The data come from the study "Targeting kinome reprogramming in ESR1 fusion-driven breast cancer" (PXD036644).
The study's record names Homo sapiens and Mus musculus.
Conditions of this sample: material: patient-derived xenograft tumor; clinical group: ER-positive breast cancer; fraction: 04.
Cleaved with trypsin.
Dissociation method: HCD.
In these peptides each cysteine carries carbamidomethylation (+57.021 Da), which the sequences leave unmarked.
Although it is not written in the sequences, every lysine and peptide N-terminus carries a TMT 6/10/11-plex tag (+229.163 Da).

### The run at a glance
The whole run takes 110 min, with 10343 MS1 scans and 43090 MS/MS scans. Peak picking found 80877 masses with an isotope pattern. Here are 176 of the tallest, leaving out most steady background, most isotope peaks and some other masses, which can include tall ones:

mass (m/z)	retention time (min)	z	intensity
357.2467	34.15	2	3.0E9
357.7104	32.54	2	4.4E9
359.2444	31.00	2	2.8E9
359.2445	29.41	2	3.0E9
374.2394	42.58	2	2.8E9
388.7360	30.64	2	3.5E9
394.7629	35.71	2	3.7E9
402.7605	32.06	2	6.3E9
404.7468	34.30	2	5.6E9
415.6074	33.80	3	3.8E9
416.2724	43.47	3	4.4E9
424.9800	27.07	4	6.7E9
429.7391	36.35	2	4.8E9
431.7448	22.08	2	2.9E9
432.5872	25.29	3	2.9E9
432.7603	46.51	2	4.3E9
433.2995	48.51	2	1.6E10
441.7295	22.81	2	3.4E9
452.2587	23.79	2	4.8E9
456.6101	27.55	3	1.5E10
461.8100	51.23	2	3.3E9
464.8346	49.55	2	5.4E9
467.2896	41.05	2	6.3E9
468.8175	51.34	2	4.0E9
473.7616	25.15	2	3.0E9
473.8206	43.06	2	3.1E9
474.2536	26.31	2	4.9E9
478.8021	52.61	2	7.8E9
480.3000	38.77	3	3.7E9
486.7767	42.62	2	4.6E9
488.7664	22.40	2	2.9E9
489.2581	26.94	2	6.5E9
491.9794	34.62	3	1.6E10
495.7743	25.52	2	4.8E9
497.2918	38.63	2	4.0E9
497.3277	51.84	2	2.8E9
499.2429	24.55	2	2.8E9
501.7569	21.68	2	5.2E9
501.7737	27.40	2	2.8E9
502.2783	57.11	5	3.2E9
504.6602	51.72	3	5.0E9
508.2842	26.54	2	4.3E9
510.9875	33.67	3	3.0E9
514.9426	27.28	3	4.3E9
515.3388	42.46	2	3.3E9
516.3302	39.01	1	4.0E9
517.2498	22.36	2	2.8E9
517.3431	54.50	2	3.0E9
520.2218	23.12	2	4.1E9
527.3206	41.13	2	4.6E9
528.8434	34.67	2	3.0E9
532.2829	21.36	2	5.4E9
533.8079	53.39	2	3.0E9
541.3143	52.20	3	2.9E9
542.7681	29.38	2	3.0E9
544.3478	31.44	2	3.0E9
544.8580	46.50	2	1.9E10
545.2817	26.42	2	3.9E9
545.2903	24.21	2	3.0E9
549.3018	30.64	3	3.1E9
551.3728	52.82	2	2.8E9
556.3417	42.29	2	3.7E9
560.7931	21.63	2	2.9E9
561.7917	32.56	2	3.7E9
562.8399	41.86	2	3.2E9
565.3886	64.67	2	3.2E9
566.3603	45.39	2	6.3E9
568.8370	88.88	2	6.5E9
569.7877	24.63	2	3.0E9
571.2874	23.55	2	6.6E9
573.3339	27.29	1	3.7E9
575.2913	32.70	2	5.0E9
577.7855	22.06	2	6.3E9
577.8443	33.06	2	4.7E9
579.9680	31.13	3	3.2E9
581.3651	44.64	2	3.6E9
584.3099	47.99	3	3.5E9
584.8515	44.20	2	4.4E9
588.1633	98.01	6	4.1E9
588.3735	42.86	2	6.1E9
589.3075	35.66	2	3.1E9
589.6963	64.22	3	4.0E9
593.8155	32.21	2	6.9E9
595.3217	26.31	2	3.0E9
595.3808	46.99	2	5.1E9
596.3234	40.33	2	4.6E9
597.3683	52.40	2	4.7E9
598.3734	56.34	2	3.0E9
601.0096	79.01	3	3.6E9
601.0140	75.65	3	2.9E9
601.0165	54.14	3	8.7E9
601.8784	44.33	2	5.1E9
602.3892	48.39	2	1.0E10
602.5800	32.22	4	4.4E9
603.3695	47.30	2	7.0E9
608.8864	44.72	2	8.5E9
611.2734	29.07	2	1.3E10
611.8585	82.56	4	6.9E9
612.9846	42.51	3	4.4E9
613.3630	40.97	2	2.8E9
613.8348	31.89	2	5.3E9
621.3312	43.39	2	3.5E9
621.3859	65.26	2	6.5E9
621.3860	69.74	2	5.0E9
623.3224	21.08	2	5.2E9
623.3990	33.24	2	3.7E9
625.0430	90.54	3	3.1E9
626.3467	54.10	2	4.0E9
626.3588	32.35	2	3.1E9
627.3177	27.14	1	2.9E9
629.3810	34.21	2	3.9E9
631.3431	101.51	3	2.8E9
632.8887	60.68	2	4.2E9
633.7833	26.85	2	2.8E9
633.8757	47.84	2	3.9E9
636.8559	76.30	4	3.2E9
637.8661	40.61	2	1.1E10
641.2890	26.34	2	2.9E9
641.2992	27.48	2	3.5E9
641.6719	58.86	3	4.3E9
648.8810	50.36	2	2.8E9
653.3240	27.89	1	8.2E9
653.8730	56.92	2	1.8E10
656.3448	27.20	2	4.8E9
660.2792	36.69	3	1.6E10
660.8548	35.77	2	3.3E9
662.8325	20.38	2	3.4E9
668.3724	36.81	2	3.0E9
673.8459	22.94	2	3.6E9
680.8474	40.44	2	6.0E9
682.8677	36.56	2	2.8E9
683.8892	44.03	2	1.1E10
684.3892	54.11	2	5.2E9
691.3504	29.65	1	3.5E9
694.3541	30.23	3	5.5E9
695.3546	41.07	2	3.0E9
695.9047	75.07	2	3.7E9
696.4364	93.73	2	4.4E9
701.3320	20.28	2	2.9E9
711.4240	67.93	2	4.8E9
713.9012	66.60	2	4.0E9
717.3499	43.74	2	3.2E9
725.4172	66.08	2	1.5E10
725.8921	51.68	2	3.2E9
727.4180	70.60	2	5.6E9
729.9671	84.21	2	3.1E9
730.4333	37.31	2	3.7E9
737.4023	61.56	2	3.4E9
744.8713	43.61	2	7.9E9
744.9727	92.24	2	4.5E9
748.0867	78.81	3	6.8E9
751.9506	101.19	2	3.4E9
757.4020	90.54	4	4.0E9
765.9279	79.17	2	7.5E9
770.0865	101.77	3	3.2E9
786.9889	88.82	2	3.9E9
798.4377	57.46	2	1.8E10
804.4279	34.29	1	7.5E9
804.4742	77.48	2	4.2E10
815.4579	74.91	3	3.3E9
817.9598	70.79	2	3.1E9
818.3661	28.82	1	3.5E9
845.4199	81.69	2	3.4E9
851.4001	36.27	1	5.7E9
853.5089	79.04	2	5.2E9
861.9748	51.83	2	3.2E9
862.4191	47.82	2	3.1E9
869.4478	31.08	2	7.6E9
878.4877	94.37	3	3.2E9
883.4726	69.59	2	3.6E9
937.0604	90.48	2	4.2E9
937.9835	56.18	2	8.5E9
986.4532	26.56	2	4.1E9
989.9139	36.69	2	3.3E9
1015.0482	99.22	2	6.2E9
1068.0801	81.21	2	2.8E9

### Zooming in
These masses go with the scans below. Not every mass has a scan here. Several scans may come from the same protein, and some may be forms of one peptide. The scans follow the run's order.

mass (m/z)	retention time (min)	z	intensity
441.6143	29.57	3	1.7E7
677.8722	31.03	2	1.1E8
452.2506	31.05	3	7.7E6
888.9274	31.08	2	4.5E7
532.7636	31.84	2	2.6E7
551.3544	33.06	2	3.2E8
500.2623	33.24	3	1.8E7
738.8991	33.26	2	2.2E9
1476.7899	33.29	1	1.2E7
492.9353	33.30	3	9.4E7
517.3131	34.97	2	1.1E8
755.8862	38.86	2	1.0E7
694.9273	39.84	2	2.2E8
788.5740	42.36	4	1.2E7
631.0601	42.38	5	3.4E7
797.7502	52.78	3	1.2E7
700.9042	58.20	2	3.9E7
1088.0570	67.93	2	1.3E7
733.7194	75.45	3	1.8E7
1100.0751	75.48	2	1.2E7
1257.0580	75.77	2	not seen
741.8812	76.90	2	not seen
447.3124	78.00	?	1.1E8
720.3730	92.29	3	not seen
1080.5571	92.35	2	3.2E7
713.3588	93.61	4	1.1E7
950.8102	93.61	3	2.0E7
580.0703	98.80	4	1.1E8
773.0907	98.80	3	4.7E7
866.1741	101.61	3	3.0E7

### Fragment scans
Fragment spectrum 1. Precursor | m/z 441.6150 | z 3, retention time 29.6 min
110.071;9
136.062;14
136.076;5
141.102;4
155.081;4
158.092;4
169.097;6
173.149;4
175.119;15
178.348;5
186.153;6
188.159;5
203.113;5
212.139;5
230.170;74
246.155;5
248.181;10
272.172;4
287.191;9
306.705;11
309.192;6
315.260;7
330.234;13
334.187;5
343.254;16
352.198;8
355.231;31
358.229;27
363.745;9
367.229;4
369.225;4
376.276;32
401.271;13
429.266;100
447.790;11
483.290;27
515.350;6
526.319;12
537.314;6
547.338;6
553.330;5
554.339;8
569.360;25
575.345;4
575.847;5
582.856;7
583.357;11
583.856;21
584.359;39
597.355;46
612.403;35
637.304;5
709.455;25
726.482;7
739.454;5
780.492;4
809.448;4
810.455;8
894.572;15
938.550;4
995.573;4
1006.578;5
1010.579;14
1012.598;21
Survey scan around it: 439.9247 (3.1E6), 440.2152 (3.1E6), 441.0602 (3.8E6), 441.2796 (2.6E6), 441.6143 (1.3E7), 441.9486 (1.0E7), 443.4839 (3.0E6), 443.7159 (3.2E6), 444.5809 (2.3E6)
Putative IDs: {"GAAPAPPRK": "99%"}
Peak labels: {"b(3)": 429.266, "whole tag": 230.170, "b(5)": 597.355, "y(3)-NH3": 612.403, "y(1)": 376.276, "y(4)-NH3++": 355.231, "b(2)": 358.229, "a(5)": 569.360, "y(4)-NH3": 709.455, "y(6)": 894.572, "a(2)": 330.234, "a(3)": 401.271, "b(4)": 526.319, "y(6)++": 447.790, "y(3)-NH3++": 306.705, "b(1)": 287.191, "y(4)++": 363.745, "y(4)": 726.482, "int(AP)": 169.097, "y(2)-NH3": 515.350, "int(AP-CO)": 141.102, "y(5)-NH3": 780.492}

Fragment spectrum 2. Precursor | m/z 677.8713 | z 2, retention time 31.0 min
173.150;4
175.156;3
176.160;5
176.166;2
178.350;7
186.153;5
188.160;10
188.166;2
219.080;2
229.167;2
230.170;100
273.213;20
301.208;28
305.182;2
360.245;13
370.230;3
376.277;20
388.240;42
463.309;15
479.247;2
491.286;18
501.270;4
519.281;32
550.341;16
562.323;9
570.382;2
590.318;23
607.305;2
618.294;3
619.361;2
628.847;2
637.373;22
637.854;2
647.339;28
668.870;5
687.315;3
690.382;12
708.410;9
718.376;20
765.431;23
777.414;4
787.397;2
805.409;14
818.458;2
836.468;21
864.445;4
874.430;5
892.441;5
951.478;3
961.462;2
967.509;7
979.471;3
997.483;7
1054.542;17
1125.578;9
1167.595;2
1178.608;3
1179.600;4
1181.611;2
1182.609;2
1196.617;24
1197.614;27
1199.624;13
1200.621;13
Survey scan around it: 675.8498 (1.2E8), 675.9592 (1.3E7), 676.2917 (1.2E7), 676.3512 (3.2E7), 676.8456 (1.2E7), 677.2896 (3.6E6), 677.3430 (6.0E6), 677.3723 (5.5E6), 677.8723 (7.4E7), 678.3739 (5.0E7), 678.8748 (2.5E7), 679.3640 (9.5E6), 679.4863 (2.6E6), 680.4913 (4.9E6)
Putative IDs: {"ASMAGASSSK": "99%"}
Peak labels: {"whole tag": 230.170, "b(2)": 388.240, "b(3)": 519.281, "b(5)": 647.339, "b(1)": 301.208, "y(6)": 765.431, "b(4)": 590.318, "y(4)": 637.373, "y(7)": 836.468, "a(1)": 273.213, "b(6)": 718.376, "y(1)": 376.277, "a(3)": 491.286, "y(9)": 1054.542, "y(3)": 550.341, "y(2)": 463.309, "b(7)": 805.409, "a(2)": 360.245, "a(6)": 690.382, "y(5)": 708.410, "a(4)": 562.323, "y(8)": 967.509, "b(8)": 892.441, "parent-H2O++": 668.870, "b(8)-H2O": 874.430, "a(7)": 777.414, "b(3)-H2O": 501.270, "a(8)": 864.445, "b(2)-H2O": 370.230, "b(9)": 979.471, "a(9)": 951.478, "b(9)-H2O": 961.462, "b(7)-H2O": 787.397, "int(SM)": 219.080, "y(4)-H2O": 619.361, "y(7)-H2O": 818.458}

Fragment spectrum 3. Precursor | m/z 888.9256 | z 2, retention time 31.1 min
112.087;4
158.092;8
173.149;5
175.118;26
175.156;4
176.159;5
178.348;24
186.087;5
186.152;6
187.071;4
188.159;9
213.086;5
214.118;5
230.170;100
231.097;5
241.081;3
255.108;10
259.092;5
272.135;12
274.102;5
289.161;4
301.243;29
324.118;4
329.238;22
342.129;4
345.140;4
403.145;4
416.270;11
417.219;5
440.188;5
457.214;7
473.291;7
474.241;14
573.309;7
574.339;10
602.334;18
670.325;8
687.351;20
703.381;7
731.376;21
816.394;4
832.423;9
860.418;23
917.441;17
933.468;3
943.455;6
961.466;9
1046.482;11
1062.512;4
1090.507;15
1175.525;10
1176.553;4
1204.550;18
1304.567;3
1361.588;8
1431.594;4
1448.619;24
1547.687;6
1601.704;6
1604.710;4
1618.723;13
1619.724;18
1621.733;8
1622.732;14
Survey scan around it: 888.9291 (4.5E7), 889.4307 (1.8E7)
Putative IDs: {"VSGEEETENVGGANR": "99%"}
Peak labels: {"whole tag": 230.170, "a(1)": 301.243, "y(1)": 175.118, "y(14)": 1448.619, "b(6)": 860.418, "b(1)": 329.238, "b(5)": 731.376, "y(7)": 687.351, "b(9)": 1204.550, "b(4)": 602.334, "y(9)": 917.441, "b(8)": 1090.507, "y(5)": 474.241, "y(2)-NH3": 272.135, "y(10)": 1046.482, "b(2)": 416.270, "a(4)": 574.339, "y(11)": 1175.525, "a(6)": 832.423, "b(7)": 961.466, "y(7)-NH3": 670.325, "y(1)-NH3": 158.092, "y(13)": 1361.588, "y(6)": 573.309, "a(5)": 703.381, "y(5)-NH3": 457.214, "b(3)": 473.291, "b(7)-H2O": 943.455, "y(4)": 417.219, "int(ET)": 231.097, "int(AN)": 186.087, "int(ET-H2O)": 213.086, "int(NV)": 214.118, "int(EE)": 259.092, "int(SGE)": 274.102, "y(8)": 816.394, "a(8)": 1062.512, "int(TEN)": 345.140, "a(9)": 1176.553, "int(SGEE)": 403.145, "int(GE)": 187.071, "imm R-NH3": 112.087, "y(2)": 289.161, "y(14)-NH3": 1431.594, "a(7)": 933.468, "y(12)": 1304.567, "int(EE-H2O)": 241.081}

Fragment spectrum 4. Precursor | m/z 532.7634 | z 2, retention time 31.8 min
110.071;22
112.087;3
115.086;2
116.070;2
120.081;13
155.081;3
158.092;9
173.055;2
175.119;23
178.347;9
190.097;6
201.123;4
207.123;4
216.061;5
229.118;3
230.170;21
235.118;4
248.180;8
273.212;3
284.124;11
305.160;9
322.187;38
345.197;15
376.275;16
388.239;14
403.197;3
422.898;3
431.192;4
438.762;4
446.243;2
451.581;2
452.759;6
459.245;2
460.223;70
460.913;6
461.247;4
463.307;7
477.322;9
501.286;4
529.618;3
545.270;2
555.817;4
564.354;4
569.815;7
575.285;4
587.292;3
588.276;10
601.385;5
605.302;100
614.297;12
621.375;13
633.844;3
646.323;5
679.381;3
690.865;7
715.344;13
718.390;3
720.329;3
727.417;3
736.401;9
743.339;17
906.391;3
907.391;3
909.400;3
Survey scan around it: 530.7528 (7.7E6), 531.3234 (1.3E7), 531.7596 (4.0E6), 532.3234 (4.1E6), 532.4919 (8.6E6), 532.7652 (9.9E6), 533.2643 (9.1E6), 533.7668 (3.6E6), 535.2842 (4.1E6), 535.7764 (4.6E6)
Putative IDs: {"DDPGEFR": "95%"}
Peak labels: {"y(5)": 605.302, "b(2)": 460.223, "y(2)": 322.187, "y(1)": 175.119, "whole tag": 230.170, "b(5)": 743.339, "b(1)": 345.197, "a(5)": 715.344, "imm F": 120.081, "b(4)": 614.297, "int(PGE)": 284.124, "y(5)-NH3": 588.276, "y(2)-NH3": 305.160, "y(1)-NH3": 158.092, "int(PGEF)": 431.192, "int(PG)": 155.081, "y(6)": 720.329, "imm R-NH3": 112.087, "y(5)-H2O": 587.292}

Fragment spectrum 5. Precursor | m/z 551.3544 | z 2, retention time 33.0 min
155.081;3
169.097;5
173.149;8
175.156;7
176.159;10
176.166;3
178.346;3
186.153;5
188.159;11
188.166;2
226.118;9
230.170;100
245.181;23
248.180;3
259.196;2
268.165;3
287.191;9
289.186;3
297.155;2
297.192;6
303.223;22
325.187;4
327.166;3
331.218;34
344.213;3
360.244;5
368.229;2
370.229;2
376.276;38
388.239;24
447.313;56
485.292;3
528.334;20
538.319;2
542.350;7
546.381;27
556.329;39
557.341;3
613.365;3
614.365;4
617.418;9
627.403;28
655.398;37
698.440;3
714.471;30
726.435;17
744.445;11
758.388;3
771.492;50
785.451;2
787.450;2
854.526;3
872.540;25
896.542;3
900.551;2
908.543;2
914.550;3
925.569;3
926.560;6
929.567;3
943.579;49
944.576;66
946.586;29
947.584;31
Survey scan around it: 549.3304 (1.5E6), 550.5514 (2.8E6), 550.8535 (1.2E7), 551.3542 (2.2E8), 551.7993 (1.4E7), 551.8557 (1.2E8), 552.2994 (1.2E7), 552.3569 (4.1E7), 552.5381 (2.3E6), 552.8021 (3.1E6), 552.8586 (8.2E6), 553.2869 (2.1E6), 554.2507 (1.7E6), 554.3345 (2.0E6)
Putative IDs: {"TGPAVAK": "99%"}
Peak labels: {"whole tag": 230.170, "y(2)": 447.313, "y(6)": 771.492, "b(4)": 556.329, "y(1)": 376.276, "b(5)": 655.398, "b(1)": 331.218, "y(5)": 714.471, "a(5)": 627.403, "y(3)": 546.381, "b(2)": 388.239, "a(1)": 303.223, "a(4)": 528.334, "b(6)": 726.435, "y(4)": 617.418, "int(GPA)": 226.118, "parent-H2O++": 542.350, "a(2)": 360.244, "int(PA)": 169.097, "int(GPAV)": 325.187, "int(GP)": 155.081, "int(PAV)": 268.165, "a(6)": 698.440, "b(3)": 485.292, "b(2)-H2O": 370.229, "b(4)-H2O": 538.319}

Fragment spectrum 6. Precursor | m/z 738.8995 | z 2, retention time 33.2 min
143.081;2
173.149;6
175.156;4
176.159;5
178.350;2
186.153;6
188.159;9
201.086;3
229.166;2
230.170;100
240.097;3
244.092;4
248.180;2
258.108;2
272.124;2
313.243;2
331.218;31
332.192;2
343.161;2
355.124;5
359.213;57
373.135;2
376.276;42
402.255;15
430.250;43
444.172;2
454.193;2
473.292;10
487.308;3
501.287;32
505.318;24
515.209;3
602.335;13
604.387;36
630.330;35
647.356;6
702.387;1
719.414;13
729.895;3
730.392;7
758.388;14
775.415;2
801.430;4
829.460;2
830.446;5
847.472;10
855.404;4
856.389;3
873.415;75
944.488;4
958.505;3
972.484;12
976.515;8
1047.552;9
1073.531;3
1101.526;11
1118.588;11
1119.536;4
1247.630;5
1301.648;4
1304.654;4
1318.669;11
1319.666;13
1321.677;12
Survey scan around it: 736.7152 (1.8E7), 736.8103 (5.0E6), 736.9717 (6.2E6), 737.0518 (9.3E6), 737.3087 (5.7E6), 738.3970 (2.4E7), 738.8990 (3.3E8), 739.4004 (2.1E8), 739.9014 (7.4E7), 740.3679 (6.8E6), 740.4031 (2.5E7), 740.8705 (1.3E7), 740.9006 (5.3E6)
Putative IDs: {"EAAEQDVEK": "99%"}
Peak labels: {"whole tag": 230.170, "b(6)": 873.415, "b(1)": 359.213, "b(2)": 430.250, "y(1)": 376.276, "y(3)": 604.387, "b(4)": 630.330, "b(3)": 501.287, "a(1)": 331.218, "y(2)": 505.318, "a(2)": 402.255, "b(5)": 758.388, "y(4)": 719.414, "a(4)": 602.335, "b(7)": 972.484, "y(8)": 1118.588, "b(8)": 1101.526, "a(3)": 473.292, "y(5)": 847.472, "y(7)": 1047.552, "y(6)": 976.515, "parent-NH3++": 730.392, "y(5)-NH3": 830.446, "int(EQD-H2O)": 355.124, "a(7)": 944.488, "b(6)-H2O": 855.404, "int(QD)": 244.092, "y(2)-H2O": 487.308, "int(AE)": 201.086, "b(6)-NH3": 856.389, "parent-H2O++": 729.895, "y(6)-H2O": 958.505, "int(EQ-H2O)": 240.097, "a(8)": 1073.531, "int(AAE)": 272.124, "int(AEQD)": 444.172, "int(EQD)": 373.135, "y(5)-H2O": 829.460, "int(EQ)": 258.108, "int(AA)": 143.081, "int(QDV)": 343.161, "y(4)-NH3": 702.387}

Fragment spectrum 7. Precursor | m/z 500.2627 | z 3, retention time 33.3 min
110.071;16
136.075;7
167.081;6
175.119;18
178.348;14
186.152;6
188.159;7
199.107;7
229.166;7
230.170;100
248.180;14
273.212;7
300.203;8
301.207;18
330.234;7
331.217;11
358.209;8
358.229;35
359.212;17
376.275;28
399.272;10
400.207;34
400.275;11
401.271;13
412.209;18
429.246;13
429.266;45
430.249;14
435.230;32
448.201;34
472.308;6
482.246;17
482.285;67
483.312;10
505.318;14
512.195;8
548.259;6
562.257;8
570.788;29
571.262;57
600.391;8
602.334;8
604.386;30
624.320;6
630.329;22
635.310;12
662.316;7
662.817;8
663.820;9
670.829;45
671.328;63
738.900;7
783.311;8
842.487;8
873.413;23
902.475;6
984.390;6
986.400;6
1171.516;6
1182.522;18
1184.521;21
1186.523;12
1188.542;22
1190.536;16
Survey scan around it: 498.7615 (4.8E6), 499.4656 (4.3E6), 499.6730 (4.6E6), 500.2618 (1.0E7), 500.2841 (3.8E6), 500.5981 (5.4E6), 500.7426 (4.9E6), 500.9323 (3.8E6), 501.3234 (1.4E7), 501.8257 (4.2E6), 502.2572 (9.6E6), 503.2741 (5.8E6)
Against scan 6, the neutral mass is about 21.98 Da heavier. The peaks in common include that scan's b(1), b(2), b(4), y(1), y(2) and y(3).
Putative IDs: {"EAAEQDVEK and a sodium ion in place of a proton (+21.982 Da), position not fixed by the fragments": "90%"}
Peak labels: {"whole tag": 230.170, "y(5)++": 435.230, "y(3)": 604.386, "y(8)++": 570.788, "y(1)": 376.275, "b(4)": 630.329, "b(1)": 359.212, "y(2)": 505.318, "b(2)": 430.249, "a(1)": 331.217, "a(4)": 602.334}

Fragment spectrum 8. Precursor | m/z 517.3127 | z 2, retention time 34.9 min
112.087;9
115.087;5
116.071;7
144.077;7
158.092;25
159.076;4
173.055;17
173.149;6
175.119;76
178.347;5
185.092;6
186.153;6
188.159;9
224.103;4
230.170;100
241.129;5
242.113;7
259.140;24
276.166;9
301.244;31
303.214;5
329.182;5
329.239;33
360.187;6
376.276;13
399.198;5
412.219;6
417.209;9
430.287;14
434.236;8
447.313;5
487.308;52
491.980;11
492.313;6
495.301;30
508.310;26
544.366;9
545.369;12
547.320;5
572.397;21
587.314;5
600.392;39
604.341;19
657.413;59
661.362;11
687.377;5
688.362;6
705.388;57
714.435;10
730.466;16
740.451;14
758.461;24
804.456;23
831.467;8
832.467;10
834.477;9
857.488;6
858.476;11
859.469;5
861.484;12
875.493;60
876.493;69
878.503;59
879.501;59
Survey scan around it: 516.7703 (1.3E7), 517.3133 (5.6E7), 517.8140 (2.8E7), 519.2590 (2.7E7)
Putative IDs: {"VTGLGTTR": "99%"}
Peak labels: {"whole tag": 230.170, "y(1)": 175.119, "b(5)": 657.413, "y(7)": 705.388, "b(3)": 487.308, "b(4)": 600.392, "b(1)": 329.239, "a(1)": 301.244, "parent-H2O++": 508.310, "y(1)-NH3": 158.092, "y(2)-NH3": 259.140, "b(6)": 758.461, "a(4)": 572.397, "y(6)": 604.341, "a(6)": 730.466, "b(6)-H2O": 740.451, "b(2)": 430.287, "y(2)": 276.166, "imm R-NH3": 112.087, "y(4)-NH3": 417.209, "y(4)": 434.236, "y(7)-NH3": 688.362, "y(3)-NH3": 360.187, "int(TGLG)": 329.182, "y(6)-NH3": 587.314, "y(7)-H2O": 687.377, "y(5)": 547.320, "int(TG)": 159.076}

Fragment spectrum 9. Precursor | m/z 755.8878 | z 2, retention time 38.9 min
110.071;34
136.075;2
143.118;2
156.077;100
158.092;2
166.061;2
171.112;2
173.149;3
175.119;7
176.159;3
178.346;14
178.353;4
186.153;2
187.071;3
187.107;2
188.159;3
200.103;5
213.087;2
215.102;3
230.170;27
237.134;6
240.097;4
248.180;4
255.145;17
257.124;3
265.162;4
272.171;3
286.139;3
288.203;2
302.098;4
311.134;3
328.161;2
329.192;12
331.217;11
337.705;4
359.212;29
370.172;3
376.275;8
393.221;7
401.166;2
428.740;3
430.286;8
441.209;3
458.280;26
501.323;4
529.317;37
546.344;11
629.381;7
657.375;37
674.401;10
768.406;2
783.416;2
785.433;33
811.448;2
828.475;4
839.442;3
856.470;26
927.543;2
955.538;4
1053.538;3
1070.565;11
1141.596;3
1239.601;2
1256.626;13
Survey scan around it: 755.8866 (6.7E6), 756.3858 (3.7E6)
Putative IDs: {"EVAQQAVDADVH": "99%"}
Peak labels: {"y(1)": 156.077, "b(3)": 529.317, "b(4)": 657.375, "imm H": 110.071, "b(5)": 785.433, "b(1)": 359.212, "whole tag": 230.170, "b(2)": 458.280, "b(6)": 856.470, "y(2)": 255.145, "b(10)": 1256.626, "a(1)": 331.217, "b(8)": 1070.565, "a(2)": 430.286, "a(4)": 629.381, "y(2)-H2O": 237.134, "int(AQ)": 200.103, "a(3)": 501.323, "b(7)": 955.538, "a(6)": 828.475, "int(DAD)": 302.098, "int(AVD)": 286.139, "y(3)": 370.172, "b(6)-NH3": 839.442, "b(9)": 1141.596, "int(QQ)": 257.124, "int(DA)": 187.071, "b(8)-NH3": 1053.538, "int(VD)": 215.102, "y(4)": 441.209, "int(AQQ)": 328.161, "a(7)": 927.543, "int(VD-CO)": 187.107, "b(10)-NH3": 1239.601, "int(VDAD)": 401.166, "int(VA)": 171.112, "b(5)-NH3": 768.406, "int(VA-CO)": 143.118}

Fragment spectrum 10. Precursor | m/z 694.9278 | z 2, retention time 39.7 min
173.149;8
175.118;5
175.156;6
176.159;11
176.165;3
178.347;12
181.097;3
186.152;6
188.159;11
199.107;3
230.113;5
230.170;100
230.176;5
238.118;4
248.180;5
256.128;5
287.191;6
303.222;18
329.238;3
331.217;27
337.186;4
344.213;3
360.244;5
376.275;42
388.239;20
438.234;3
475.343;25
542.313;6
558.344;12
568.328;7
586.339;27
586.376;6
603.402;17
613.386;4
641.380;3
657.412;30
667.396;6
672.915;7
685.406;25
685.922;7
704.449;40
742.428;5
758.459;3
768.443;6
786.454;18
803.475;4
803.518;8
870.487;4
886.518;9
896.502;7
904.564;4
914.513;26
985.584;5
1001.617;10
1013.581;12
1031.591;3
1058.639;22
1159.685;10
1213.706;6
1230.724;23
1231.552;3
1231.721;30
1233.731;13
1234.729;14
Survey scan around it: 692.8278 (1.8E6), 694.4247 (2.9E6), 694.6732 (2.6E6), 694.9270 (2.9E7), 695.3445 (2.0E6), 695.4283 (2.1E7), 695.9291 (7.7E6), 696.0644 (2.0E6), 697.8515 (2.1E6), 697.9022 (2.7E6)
Putative IDs: {"TGPTVTQVK": "99%"}
Peak labels: {"whole tag": 230.170, "y(1)": 376.275, "y(4)": 704.449, "a(5)": 657.412, "b(4)": 586.339, "b(1)": 331.217, "b(7)": 914.513, "b(5)": 685.406, "y(2)": 475.343, "y(8)": 1058.639, "b(2)": 388.239, "a(1)": 303.222, "b(6)": 786.454, "y(3)": 603.402, "b(8)": 1013.581, "a(4)": 558.344, "y(7)": 1001.617, "a(7)": 886.518, "y(5)": 803.518, "b(7)-H2O": 896.502, "parent-H2O++": 685.922, "b(4)-H2O": 568.328, "b(6)-H2O": 768.443, "y(3)-NH3": 586.376, "b(5)-H2O": 667.396, "a(8)": 985.584, "int(TQ)": 230.113, "int(GPT)": 256.128, "a(2)": 360.244, "int(GPT-H2O)": 238.118, "y(6)": 904.564, "a(6)": 758.459, "y(4)-NH3++": 344.213, "int(PT-H2O)": 181.097, "int(PT)": 199.107}

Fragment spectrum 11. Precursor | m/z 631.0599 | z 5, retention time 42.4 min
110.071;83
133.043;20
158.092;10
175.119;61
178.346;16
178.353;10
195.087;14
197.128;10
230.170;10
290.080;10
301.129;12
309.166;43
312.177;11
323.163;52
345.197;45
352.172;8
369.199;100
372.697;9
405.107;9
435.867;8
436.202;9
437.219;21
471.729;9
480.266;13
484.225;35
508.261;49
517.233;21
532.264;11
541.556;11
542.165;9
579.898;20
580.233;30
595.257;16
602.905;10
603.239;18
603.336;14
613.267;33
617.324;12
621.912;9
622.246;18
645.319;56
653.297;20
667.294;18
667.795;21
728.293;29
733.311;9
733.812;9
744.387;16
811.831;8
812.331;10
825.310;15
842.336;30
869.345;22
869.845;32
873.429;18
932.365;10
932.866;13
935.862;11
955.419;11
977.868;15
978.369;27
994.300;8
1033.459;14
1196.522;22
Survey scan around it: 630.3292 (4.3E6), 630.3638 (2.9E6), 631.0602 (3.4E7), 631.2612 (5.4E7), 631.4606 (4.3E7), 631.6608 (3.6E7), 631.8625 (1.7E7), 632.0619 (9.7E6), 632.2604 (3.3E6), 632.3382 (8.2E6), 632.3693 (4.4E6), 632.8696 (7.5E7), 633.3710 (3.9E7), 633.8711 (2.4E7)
Putative IDs: {"DYHVECYHCEDCGLELNDEDGHR": "99%"}
Peak labels: {"y(3)": 369.199, "imm H": 110.071, "y(1)": 175.119, "b(3)": 645.319, "b(3)++": 323.163, "b(2)": 508.261, "b(1)": 345.197, "y(4)": 484.225, "y(5)": 613.267, "b(11)++ isotope": 869.845, "b(11)+++ isotope": 580.233, "y(7)": 842.336, "y(6)": 728.293, "b(13)++ isotope": 978.369, "b(11)++": 869.345, "b(7)": 1196.522, "b(5)++": 437.219, "b(6)++": 517.233, "b(8)++ isotope": 667.795, "imm C(cam)": 133.043, "b(11)+++": 579.898, "b(8)++": 667.294, "b(5)": 873.429, "b(4)": 744.387, "y(5)-H2O": 595.257, "y(7)-NH3": 825.310, "b(13)++": 977.868, "b(6)": 1033.459, "int(GH)": 195.087, "a(2)": 480.266, "a(3)": 617.324, "int(YH)": 301.129, "y(8)": 955.419, "y(2)": 312.177, "b(10)+++": 541.556, "y(1)-NH3": 158.092, "b(10)++ isotope": 812.331, "int(EC)": 290.080, "whole tag": 230.170, "b(4)++": 372.697, "int(CED)": 405.107, "int(HCED)": 542.165, "y(3)-NH3": 352.172, "b(10)++": 811.831}

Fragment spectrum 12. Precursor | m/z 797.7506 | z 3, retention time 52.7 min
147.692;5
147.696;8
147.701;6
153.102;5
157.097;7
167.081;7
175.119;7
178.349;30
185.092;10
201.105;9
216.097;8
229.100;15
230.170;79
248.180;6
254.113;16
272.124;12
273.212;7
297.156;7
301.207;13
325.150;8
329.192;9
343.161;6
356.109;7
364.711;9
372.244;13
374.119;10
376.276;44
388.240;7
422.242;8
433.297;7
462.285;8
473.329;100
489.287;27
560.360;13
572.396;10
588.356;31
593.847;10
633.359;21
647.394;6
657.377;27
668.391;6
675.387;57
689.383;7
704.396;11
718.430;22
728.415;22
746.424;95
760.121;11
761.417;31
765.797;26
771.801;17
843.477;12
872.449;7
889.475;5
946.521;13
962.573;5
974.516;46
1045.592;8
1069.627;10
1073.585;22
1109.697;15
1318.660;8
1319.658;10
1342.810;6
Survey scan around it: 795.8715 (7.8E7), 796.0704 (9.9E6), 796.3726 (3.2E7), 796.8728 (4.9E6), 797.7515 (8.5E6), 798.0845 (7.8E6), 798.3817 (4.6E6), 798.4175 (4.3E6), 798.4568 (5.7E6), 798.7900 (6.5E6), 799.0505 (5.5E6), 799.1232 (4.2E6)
Putative IDs: {"GTTVSAPMVPSSASQGACPK": "99%"}
Peak labels: {"y(2)": 473.329, "b(6)": 746.424, "whole tag": 230.170, "b(5)": 675.387, "b(8)": 974.516, "y(1)": 376.276, "y(5)": 761.417, "b(4)": 588.356, "b(3)": 489.287, "b(5)-H2O": 657.377, "b(6)-H2O": 728.415, "a(6)": 718.430, "b(9)": 1073.585, "y(3)": 633.359, "int(PSS-H2O)": 254.113, "int(PM)": 229.100, "a(8)": 946.521, "a(4)": 560.360, "int(PSS)": 272.124, "b(7)": 843.477, "y(4)": 704.396, "int(PS)": 185.092, "y(11) isotope": 1319.658, "int(PM-CO)": 201.105, "a(9)": 1045.592, "y(11)": 1318.660, "int(SQ)": 216.097, "int(PS-CO)": 157.097, "y(6)-NH3": 872.449, "int(PS-H2O)": 167.081, "b(2)": 388.240, "a(5)": 647.394, "int(PSSA)": 343.161, "y(6)": 889.475}

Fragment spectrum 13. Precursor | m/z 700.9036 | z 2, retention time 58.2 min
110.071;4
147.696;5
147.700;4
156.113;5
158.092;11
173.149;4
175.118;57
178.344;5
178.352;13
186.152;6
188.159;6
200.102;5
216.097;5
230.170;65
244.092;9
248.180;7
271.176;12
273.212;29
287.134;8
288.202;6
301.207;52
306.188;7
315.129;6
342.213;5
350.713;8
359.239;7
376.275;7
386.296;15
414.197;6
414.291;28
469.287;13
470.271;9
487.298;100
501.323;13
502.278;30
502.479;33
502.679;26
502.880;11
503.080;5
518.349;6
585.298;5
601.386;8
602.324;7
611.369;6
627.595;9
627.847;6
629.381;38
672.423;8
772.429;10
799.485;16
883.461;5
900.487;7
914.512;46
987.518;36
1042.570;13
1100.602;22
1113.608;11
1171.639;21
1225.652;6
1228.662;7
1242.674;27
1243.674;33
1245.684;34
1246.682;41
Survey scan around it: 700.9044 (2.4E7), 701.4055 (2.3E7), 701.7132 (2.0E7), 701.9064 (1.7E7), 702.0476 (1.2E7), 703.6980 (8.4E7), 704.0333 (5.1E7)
Putative IDs: {"AISQAVDQALR": "99%"}
Peak labels: {"y(4)": 487.298, "whole tag": 230.170, "y(1)": 175.118, "b(1)": 301.207, "b(7)": 914.512, "b(4)": 629.381, "y(9)": 987.518, "a(1)": 273.212, "b(2)": 414.291, "y(10)": 1100.602, "b(6)": 799.485, "a(2)": 386.296, "b(3)": 501.323, "y(4)-H2O": 469.287, "b(8)": 1042.570, "y(2)-NH3": 271.176, "y(1)-NH3": 158.092, "b(9)": 1113.608, "y(7)": 772.429, "int(DQ)": 244.092, "y(4)-NH3": 470.271, "a(4)": 601.386, "int(SQA)": 287.134, "y(3)": 359.239, "y(8)": 900.487, "y(5)": 602.324, "b(4)-H2O": 611.369, "y(2)": 288.202, "int(QAVD)": 414.197, "int(DQA)": 315.129, "int(SQ)": 216.097, "y(8)-NH3": 883.461, "y(3)-NH3": 342.213, "int(QA)": 200.102, "y(5)-NH3": 585.298}

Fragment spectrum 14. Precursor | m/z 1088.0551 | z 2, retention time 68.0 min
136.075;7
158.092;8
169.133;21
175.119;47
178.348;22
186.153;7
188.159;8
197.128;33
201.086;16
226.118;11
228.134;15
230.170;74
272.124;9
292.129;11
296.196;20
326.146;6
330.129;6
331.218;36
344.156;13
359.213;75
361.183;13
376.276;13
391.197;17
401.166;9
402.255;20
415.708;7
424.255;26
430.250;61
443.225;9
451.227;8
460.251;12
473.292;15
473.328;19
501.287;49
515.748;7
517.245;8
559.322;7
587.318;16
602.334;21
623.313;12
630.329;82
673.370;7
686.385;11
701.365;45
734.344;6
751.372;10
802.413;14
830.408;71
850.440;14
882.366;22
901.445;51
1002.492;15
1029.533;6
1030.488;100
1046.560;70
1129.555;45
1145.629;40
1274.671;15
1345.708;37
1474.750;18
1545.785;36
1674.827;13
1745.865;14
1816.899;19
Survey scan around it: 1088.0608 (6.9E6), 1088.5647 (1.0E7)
Putative IDs: {"EAAEAEAEVPVVQYVGER": "99%"}
Peak labels: {"b(8)": 1030.488, "b(4)": 630.329, "b(1)": 359.213, "whole tag": 230.170, "b(6)": 830.408, "y(9)": 1046.560, "b(2)": 430.250, "b(7)": 901.445, "b(3)": 501.287, "y(1)": 175.119, "b(5)": 701.365, "b(9)": 1129.555, "y(10)": 1145.629, "y(12)": 1345.708, "a(1)": 331.218, "y(14)": 1545.785, "int(VP)": 197.128, "int(PVVQ)": 424.255, "a(4)": 602.334, "int(VP-CO)": 169.133, "a(2)": 402.255, "int(VPV)": 296.196, "y(17)": 1816.899, "y(13)": 1474.750, "int(VQY)": 391.197, "int(AE)": 201.086, "int(PVVQY)": 587.318, "a(8)": 1002.492, "a(3)": 473.292, "y(11)": 1274.671, "int(VQ)": 228.134, "y(16)": 1745.865, "a(6)": 802.413, "y(7)": 850.440, "y(3)-NH3": 344.156, "y(15)": 1674.827, "y(3)": 361.183, "y(4)": 460.251, "y(5)": 623.313, "int(QY)": 292.129, "int(PVVQYV)": 686.385, "y(6)": 751.372, "int(AAE)": 272.124, "y(4)-NH3": 443.225, "int(AEAE)": 401.166, "y(1)-NH3": 158.092, "a(5)": 673.370, "imm Y": 136.075, "y(9)-NH3": 1029.533, "y(6)-NH3": 734.344, "int(EAE)": 330.129}

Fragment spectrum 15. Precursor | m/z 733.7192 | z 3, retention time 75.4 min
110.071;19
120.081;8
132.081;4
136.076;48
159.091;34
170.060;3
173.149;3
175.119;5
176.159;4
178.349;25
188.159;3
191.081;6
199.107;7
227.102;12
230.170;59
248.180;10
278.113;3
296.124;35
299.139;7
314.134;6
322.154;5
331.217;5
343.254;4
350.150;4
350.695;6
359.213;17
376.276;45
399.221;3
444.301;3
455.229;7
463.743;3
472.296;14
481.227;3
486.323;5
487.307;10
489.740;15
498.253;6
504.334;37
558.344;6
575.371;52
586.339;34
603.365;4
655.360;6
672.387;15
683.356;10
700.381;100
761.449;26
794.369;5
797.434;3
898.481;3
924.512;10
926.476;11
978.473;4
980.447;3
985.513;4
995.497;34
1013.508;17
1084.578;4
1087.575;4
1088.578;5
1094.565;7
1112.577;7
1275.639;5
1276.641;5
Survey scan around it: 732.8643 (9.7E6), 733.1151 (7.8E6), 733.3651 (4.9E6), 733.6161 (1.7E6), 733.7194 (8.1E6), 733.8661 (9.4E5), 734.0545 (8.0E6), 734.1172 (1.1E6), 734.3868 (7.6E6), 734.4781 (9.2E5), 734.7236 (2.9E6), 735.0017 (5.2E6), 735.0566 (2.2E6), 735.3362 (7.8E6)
Putative IDs: {"EINNPESVYYWAQK": "99%"}
Peak labels: {"b(4)": 700.381, "whole tag": 230.170, "y(3)": 575.371, "imm Y": 136.076, "y(1)": 376.276, "y(2)": 504.334, "int(PES-H2O)": 296.124, "b(7)-H2O": 995.497, "imm W": 159.091, "b(3)": 586.339, "y(4)": 761.449, "b(7)": 1013.508, "b(1)": 359.213, "a(4)": 672.387, "b(2)": 472.296, "int(PE)": 227.102, "b(6)": 926.476, "y(5)": 924.512, "y(2)-NH3": 487.307, "b(4)-NH3": 683.356, "int(PE-CO)": 199.107, "b(8)": 1112.577, "b(8)-H2O": 1094.565, "int(PES)": 314.134, "a(3)": 558.344, "int(YW-CO)": 322.154, "a(1)": 331.217, "b(9) isotope": 1276.641, "b(9)": 1275.639, "y(2)-H2O": 486.323, "y(6)": 1087.575, "a(8)": 1084.578, "a(7)": 985.513, "int(YW)": 350.150, "a(6)": 898.481, "b(5)": 797.434, "a(2)": 444.301}

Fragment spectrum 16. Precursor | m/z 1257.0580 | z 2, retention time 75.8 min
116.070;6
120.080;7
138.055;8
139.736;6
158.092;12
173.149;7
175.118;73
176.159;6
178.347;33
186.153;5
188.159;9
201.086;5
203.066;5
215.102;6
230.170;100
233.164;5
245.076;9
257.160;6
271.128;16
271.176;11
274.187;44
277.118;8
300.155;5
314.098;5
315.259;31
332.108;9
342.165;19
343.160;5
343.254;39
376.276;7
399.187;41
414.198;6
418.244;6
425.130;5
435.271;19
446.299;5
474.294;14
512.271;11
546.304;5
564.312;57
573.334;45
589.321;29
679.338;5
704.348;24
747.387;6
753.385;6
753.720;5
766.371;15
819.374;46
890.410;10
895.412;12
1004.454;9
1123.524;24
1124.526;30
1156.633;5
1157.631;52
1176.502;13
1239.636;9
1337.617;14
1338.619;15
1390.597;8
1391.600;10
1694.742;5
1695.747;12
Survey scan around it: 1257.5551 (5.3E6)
Putative IDs: {"LMDDDANGDVDVEESDEFLR": "99%"}
Peak labels: {"whole tag": 230.170, "y(1)": 175.118, "y(4)": 564.312, "b(5)": 819.374, "b(1)": 343.254, "a(1)": 315.259, "y(9) isotope": 1124.526, "b(3)": 589.321, "y(9)": 1123.524, "b(4)": 704.348, "y(3)": 435.271, "y(6)": 766.371, "y(11) isotope": 1338.619, "b(2)": 474.294, "y(11)": 1337.617, "b(9)": 1176.502, "y(7)": 895.412, "y(1)-NH3": 158.092, "y(2)-NH3": 271.176, "b(6)": 890.410, "b(11) isotope": 1391.600, "int(ESD)": 332.108, "int(DE)": 245.076, "b(7)": 1004.454, "b(11)": 1390.597, "int(EF)": 277.118, "imm F": 120.080, "y(3)-NH3": 418.244, "int(DV)": 215.102, "int(SD)": 203.066, "y(15)": 1694.742, "a(2)": 446.299, "y(4)-H2O": 546.304, "y(5)": 679.338, "int(ESD-H2O)": 314.098}

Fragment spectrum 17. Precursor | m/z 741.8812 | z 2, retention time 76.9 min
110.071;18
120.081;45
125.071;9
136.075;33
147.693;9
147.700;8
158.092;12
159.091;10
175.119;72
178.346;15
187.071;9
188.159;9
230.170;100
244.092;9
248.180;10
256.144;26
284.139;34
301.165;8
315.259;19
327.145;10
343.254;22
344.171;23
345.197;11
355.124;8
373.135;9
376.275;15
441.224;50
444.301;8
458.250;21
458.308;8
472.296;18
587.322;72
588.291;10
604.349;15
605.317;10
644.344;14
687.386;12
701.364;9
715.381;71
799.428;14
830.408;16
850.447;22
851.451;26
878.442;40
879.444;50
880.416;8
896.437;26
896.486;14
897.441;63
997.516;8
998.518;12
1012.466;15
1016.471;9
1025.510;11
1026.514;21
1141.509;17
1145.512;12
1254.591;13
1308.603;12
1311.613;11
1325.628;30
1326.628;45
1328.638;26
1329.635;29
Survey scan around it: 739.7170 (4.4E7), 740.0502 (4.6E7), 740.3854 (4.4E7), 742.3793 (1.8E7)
Putative IDs: {"LEDQYFPWR": "99%"}
Peak labels: {"whole tag": 230.170, "b(3)": 587.322, "y(1)": 175.119, "b(4)": 715.381, "y(3)-NH3": 441.224, "imm F": 120.081, "b(5)": 878.442, "int(PW)": 284.139, "imm Y": 136.075, "y(6)": 896.437, "int(PW-CO)": 256.144, "y(2)-NH3": 344.171, "b(1)": 343.254, "a(5)": 850.447, "y(3)": 458.250, "a(1)": 315.259, "b(2)": 472.296, "y(1)-NH3": 158.092, "a(4)": 687.386, "b(6)": 1025.510, "y(4)-NH3": 588.291, "y(4)": 605.317, "imm W": 159.091, "int(DQ)": 244.092, "int(EDQ)": 373.135, "a(2)": 444.301, "int(EDQ-H2O)": 355.124, "a(6)": 997.516}

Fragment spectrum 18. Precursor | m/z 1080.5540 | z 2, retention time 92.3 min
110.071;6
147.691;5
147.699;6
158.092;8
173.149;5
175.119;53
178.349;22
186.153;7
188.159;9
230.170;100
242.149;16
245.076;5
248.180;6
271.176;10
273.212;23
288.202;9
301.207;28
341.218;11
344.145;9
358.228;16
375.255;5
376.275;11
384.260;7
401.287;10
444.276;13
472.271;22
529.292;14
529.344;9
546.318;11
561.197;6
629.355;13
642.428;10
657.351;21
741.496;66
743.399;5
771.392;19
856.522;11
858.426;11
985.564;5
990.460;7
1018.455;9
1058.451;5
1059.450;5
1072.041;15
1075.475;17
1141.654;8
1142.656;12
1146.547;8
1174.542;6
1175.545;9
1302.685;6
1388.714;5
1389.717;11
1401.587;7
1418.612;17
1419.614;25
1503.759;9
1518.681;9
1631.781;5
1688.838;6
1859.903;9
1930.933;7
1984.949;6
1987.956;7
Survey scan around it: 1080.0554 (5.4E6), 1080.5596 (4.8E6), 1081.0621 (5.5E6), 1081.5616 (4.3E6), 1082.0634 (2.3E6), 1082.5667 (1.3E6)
Putative IDs: {"AGNGQNSCGVEDVLQLLR as its M+1 isotope": "99%"}
Peak labels: {"whole tag": 230.170, "y(6)": 741.496, "y(1)": 175.119, "b(1)": 301.207, "b(12) isotope": 1419.614, "a(1)": 273.212, "b(3)": 472.271, "b(5)": 657.351, "b(6)": 771.392, "b(12)": 1418.612, "b(9)": 1075.475, "b(2)": 358.228, "int(LQ)": 242.149, "b(4)": 529.292, "a(3)": 444.276, "a(5)": 629.355, "y(10) isotope": 1142.656, "int(VLQ)": 341.218, "y(7)": 856.522, "b(7)": 858.426, "y(12) isotope": 1389.717, "y(5)": 642.428, "y(2)-NH3": 271.176, "y(3)": 401.287, "y(2)": 288.202, "b(10) isotope": 1175.545, "y(4)": 529.344, "b(8)": 1018.455, "int(VED)": 344.145, "y(10)": 1141.654, "a(10)": 1146.547, "y(1)-NH3": 158.092, "b(12)-NH3": 1401.587, "a(8)": 990.460, "y(3)-NH3": 384.260, "b(10)": 1174.542, "y(8)": 985.564, "y(12)": 1388.714, "b(9)-NH3 isotope": 1059.450, "int(ED)": 245.076, "b(9)-NH3": 1058.451, "a(6)": 743.399}

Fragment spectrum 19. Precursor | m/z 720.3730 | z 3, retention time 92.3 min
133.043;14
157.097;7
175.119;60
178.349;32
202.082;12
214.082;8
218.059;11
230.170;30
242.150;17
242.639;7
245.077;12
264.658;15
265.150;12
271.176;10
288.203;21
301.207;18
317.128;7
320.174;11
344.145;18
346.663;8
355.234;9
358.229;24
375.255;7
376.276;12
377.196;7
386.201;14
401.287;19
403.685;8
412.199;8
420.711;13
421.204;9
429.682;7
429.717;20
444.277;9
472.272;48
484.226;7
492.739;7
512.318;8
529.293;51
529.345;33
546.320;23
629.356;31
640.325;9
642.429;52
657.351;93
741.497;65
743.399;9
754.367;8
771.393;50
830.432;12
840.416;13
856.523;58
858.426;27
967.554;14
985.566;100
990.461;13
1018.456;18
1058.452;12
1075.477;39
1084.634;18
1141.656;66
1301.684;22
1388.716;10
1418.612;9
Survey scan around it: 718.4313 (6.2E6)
Putative IDs: {"AGNGQNSCGVEDVLQLLR": "99%"}
Peak labels: {"y(8)": 985.566, "b(5)": 657.351, "y(10)": 1141.656, "y(6)": 741.497, "y(1)": 175.119, "y(7)": 856.523, "y(5)": 642.429, "b(4)": 529.293, "b(6)": 771.393, "b(3)": 472.272, "b(9)": 1075.477, "y(4)": 529.345, "a(5)": 629.356, "whole tag": 230.170, "b(7)": 858.426, "b(2)": 358.229, "y(11)": 1301.684, "y(2)": 288.203, "y(3)": 401.287, "int(VED)": 344.145, "y(9)": 1084.634, "b(8)": 1018.456, "b(1)": 301.207, "int(LQ)": 242.150, "y(8)-H2O": 967.554, "imm C(cam)": 133.043, "b(7)-H2O": 840.416, "a(8)": 990.461, "a(7)": 830.432, "int(ED)": 245.077, "b(9)-NH3": 1058.452, "int(NS)": 202.082, "int(CG)": 218.059, "y(12)": 1388.716, "y(2)-NH3": 271.176, "int(LQL)": 355.234, "b(5)-NH3": 640.325, "a(3)": 444.277, "a(6)": 743.399, "b(12)": 1418.612, "y(4)-NH3": 512.318, "b(6)-NH3": 754.367, "int(GV)": 157.097, "int(CGV)": 317.128}

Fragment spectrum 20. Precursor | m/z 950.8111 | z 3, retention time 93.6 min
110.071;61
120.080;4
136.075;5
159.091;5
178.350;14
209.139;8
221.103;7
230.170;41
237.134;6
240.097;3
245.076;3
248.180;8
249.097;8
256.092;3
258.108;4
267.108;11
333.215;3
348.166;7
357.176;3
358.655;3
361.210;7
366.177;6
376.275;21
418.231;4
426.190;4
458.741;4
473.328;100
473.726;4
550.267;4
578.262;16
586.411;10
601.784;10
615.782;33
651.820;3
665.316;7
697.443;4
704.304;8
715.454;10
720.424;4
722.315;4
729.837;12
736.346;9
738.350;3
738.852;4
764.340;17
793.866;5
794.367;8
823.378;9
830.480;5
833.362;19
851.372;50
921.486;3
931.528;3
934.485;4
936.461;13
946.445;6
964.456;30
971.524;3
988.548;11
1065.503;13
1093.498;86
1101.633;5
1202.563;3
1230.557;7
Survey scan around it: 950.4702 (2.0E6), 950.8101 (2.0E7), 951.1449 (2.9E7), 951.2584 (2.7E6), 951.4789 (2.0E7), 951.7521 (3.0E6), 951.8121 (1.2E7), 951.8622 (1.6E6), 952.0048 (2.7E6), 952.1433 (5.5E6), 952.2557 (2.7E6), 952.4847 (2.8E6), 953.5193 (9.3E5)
Putative IDs: {"MGCWSIEHVEQYLGTDELPK": "99%"}
Peak labels: {"y(2)": 473.328, "b(7)": 1093.498, "imm H": 110.071, "b(5)": 851.372, "whole tag": 230.170, "b(8)++": 615.782, "b(6)": 964.456, "y(1)": 376.275, "b(5)-H2O": 833.362, "b(4)": 764.340, "b(3)": 578.262, "a(7)": 1065.503, "a(6)": 936.461, "b(10)++": 729.837, "y(7)": 988.548, "int(EH)": 267.108, "y(4)": 715.454, "y(3)": 586.411, "a(4)": 736.346, "a(5)": 823.378, "b(11)++ isotope": 794.367, "int(HV-CO)": 209.139, "int(EH-H2O)": 249.097, "b(1)": 361.210, "int(EHV-H2O)": 348.166, "b(9)++": 665.316, "b(8)": 1230.557, "int(HV)": 237.134, "b(6)-H2O": 946.445, "int(EHV)": 366.177, "y(5)": 830.480, "b(11)++": 793.866, "imm W": 159.091, "imm Y": 136.075, "y(8)": 1101.633, "y(4)-H2O": 697.443, "a(3)": 550.267, "int(EQ)": 258.108, "b(2)": 418.231, "int(DE)": 245.076, "a(8)": 1202.563, "y(6)": 931.528, "int(EQ-H2O)": 240.097, "a(1)": 333.215, "int(VEQ)": 357.176, "y(7)-NH3": 971.524}

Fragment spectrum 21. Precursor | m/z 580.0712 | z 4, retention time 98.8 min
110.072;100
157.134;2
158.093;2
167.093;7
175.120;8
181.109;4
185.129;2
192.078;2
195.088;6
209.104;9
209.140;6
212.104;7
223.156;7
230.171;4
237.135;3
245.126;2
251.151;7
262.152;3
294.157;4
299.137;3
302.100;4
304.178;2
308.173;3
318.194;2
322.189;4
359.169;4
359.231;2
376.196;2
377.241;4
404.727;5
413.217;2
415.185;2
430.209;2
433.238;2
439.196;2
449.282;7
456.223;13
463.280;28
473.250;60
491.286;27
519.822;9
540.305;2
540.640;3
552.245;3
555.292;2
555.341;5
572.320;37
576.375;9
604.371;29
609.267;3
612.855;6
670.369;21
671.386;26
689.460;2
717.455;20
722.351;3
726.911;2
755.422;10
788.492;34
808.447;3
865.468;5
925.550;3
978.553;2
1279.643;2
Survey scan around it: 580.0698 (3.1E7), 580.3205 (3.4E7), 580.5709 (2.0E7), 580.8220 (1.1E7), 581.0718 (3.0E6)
Putative IDs: {"FNLLAHLADDLGHVVPNSR": "99%"}
Peak labels: {"imm H": 110.072, "y(4)": 473.250, "y(5)": 572.320, "b(5)": 788.492, "b(3)": 604.371, "b(6)++": 463.280, "b(2)": 491.286, "y(6)": 671.386, "b(10)++": 670.369, "b(4)": 717.455, "y(4)-NH3": 456.223, "b(12)++": 755.422, "int(AH)": 209.104, "b(7)++": 519.822, "a(3)": 576.375, "y(1)": 175.120, "int(PN)": 212.104, "int(HL)": 251.151, "int(GH-CO)": 167.093, "int(HL-CO)": 223.156, "int(GH)": 195.088, "b(9)++": 612.855, "int(HV-CO)": 209.140, "y(7)++": 404.727, "y(8)": 865.468, "b(8)++": 555.341, "int(LAH)": 322.189, "int(AH-CO)": 181.109, "b(1)": 377.241, "whole tag": 230.171, "y(3)-NH3": 359.169, "int(ADD)": 302.100, "int(GHV)": 294.157, "int(HV)": 237.135, "int(PNS)": 299.137, "int(LGH)": 308.173, "y(2)": 262.152, "y(7)": 808.447, "b(6)": 925.550, "int(LADD)": 415.185, "int(LA)": 185.129, "y(1)-NH3": 158.093, "y(3)": 376.196, "y(12)": 1279.643, "b(11)++": 726.911, "y(5)-NH3": 555.292, "a(4)": 689.460, "y(8)++": 433.238, "int(LA-CO)": 157.134, "y(9)": 978.553, "y(2)-NH3": 245.126}

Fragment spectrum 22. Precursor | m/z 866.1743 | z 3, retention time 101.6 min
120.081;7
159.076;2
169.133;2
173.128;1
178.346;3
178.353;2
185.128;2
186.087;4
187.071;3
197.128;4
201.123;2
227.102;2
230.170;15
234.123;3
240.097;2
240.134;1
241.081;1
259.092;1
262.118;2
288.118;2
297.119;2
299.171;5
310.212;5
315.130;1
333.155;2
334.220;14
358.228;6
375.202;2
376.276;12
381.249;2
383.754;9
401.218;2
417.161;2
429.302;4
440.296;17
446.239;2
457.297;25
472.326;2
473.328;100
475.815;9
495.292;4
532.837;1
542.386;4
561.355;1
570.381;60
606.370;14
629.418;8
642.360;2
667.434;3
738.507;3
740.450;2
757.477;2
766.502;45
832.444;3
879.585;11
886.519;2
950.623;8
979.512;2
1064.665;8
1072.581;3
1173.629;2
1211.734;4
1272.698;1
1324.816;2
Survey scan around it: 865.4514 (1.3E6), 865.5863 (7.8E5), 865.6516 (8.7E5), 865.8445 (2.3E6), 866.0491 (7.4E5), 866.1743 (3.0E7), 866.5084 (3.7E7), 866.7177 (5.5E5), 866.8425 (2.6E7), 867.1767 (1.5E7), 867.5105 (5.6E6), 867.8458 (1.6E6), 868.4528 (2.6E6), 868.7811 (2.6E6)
Putative IDs: {"GAVIPVLANFIVTGEEQGVPK": "99%"}
Peak labels: {"y(2)": 473.328, "b(4)": 570.381, "b(6)": 766.502, "b(3)": 457.297, "whole tag": 230.170, "y(1)": 376.276, "b(7)": 879.585, "y(4)": 629.418, "b(8)": 950.623, "b(9)": 1064.665, "imm F": 120.081, "b(2)": 358.228, "int(LAN)": 299.171, "int(VIP)": 310.212, "a(4)": 542.386, "b(10)": 1211.734, "int(PVLAN)": 495.292, "int(PV)": 197.128, "a(3)": 429.302, "int(AN)": 186.087, "a(6)": 738.507, "int(GE)": 187.071, "b(5)": 667.434, "y(8)": 1072.581, "int(NF-CO)": 234.123, "y(5)": 757.477, "int(ANF)": 333.155, "int(VT)": 201.123, "int(LA)": 185.128, "y(9)": 1173.629, "int(NF)": 262.118, "int(PV-CO)": 169.133, "int(AVIP)": 381.249, "int(TGE)": 288.118, "y(5)-NH3": 740.450, "int(PVLANF)": 642.360, "y(6)": 886.519, "int(TG)": 159.076, "int(LANF)": 446.239, "b(11)": 1324.816, "int(NFI)": 375.202, "int(EQG-H2O)": 297.119, "int(TGEE)": 417.161, "int(EE)": 259.092, "y(10)": 1272.698, "int(VT-CO)": 173.128, "int(EE-H2O)": 241.081, "int(EQG)": 315.130}

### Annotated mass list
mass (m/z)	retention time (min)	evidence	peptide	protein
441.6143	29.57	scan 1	GAAPAPPRK	TCOF1
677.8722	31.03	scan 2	ASMAGASSSK	TCOF1
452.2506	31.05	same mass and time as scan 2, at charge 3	ASMAGASSSK	TCOF1
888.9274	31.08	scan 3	VSGEEETENVGGANR	BORCS6
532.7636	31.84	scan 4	DDPGEFR	HECTD1
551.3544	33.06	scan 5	TGPAVAK	TCOF1
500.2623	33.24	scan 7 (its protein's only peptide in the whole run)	EAAEQDVEK and a sodium ion in place of a proton (+21.982 Da), position not fixed by the fragments	RPL13 (rests on one peptide)
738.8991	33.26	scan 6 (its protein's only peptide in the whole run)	EAAEQDVEK	RPL13 (rests on one peptide)
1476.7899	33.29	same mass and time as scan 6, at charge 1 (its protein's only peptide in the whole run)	EAAEQDVEK	RPL13 (rests on one peptide)
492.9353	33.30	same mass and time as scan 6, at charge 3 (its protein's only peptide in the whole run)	EAAEQDVEK	RPL13 (rests on one peptide)
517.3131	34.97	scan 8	VTGLGTTR	HECTD1
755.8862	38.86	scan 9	EVAQQAVDADVH	MMUT
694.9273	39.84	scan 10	TGPTVTQVK	TCOF1
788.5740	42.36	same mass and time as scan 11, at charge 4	DYHVECYHCEDCGLELNDEDGHR	Limd1
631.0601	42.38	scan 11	DYHVECYHCEDCGLELNDEDGHR	Limd1
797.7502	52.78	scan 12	GTTVSAPMVPSSASQGACPK	Limd1
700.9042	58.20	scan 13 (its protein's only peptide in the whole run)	AISQAVDQALR	ALS2 (rests on one peptide)
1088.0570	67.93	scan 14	EAAEAEAEVPVVQYVGER	RCC1L
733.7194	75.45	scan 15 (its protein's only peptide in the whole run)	EINNPESVYYWAQK	DHPS (rests on one peptide)
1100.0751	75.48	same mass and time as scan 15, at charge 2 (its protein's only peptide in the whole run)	EINNPESVYYWAQK	DHPS (rests on one peptide)
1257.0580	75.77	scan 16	LMDDDANGDVDVEESDEFLR	STIM1
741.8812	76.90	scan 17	LEDQYFPWR	RCC1L
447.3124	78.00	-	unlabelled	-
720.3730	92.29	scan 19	AGNGQNSCGVEDVLQLLR	HECTD1
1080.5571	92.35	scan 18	AGNGQNSCGVEDVLQLLR as its M+1 isotope	HECTD1
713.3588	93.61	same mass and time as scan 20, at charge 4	MGCWSIEHVEQYLGTDELPK	HECTD1
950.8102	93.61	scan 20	MGCWSIEHVEQYLGTDELPK	HECTD1
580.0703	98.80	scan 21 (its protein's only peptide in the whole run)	FNLLAHLADDLGHVVPNSR	MRPL50 (rests on one peptide)
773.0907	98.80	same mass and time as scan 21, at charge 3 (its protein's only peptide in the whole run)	FNLLAHLADDLGHVVPNSR	MRPL50 (rests on one peptide)
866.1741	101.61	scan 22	GAVIPVLANFIVTGEEQGVPK	MMUT

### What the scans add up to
- Scans 1, 2, 5 and 10: 4 peptides of Treacle protein (TCOF1, Q13428, Homo sapiens). These scans cover residues 394-400, 450-458, 747-755 and 1035-1044 of its 1488 residues.
- Scans 4, 8, 18, 19 and 20: 4 peptides of E3 ubiquitin-protein ligase HECTD1 (HECTD1, Q9ULT8, Homo sapiens). These scans cover residues 1823-1830, 1891-1910, 1988-2005 and 2118-2124 of its 2610 residues.
- Scans 9 and 22: 2 peptides of Methylmalonyl-CoA mutase, mitochondrial (MMUT, P22033, Homo sapiens). These scans cover residues 190-210 and 656-667 of its 750 residues.
- Scans 11 and 12: 2 peptides of LIM domain-containing protein 1 (Limd1, Q9QXD8, Mus musculus). These scans cover residues 286-305 and 614-636 of its 668 residues.
- Scans 14 and 17: 2 peptides of RCC1-like G exchanging factor-like protein (RCC1L, Q96I51, Homo sapiens). These scans cover residues 37-54 and 431-439 of its 464 residues.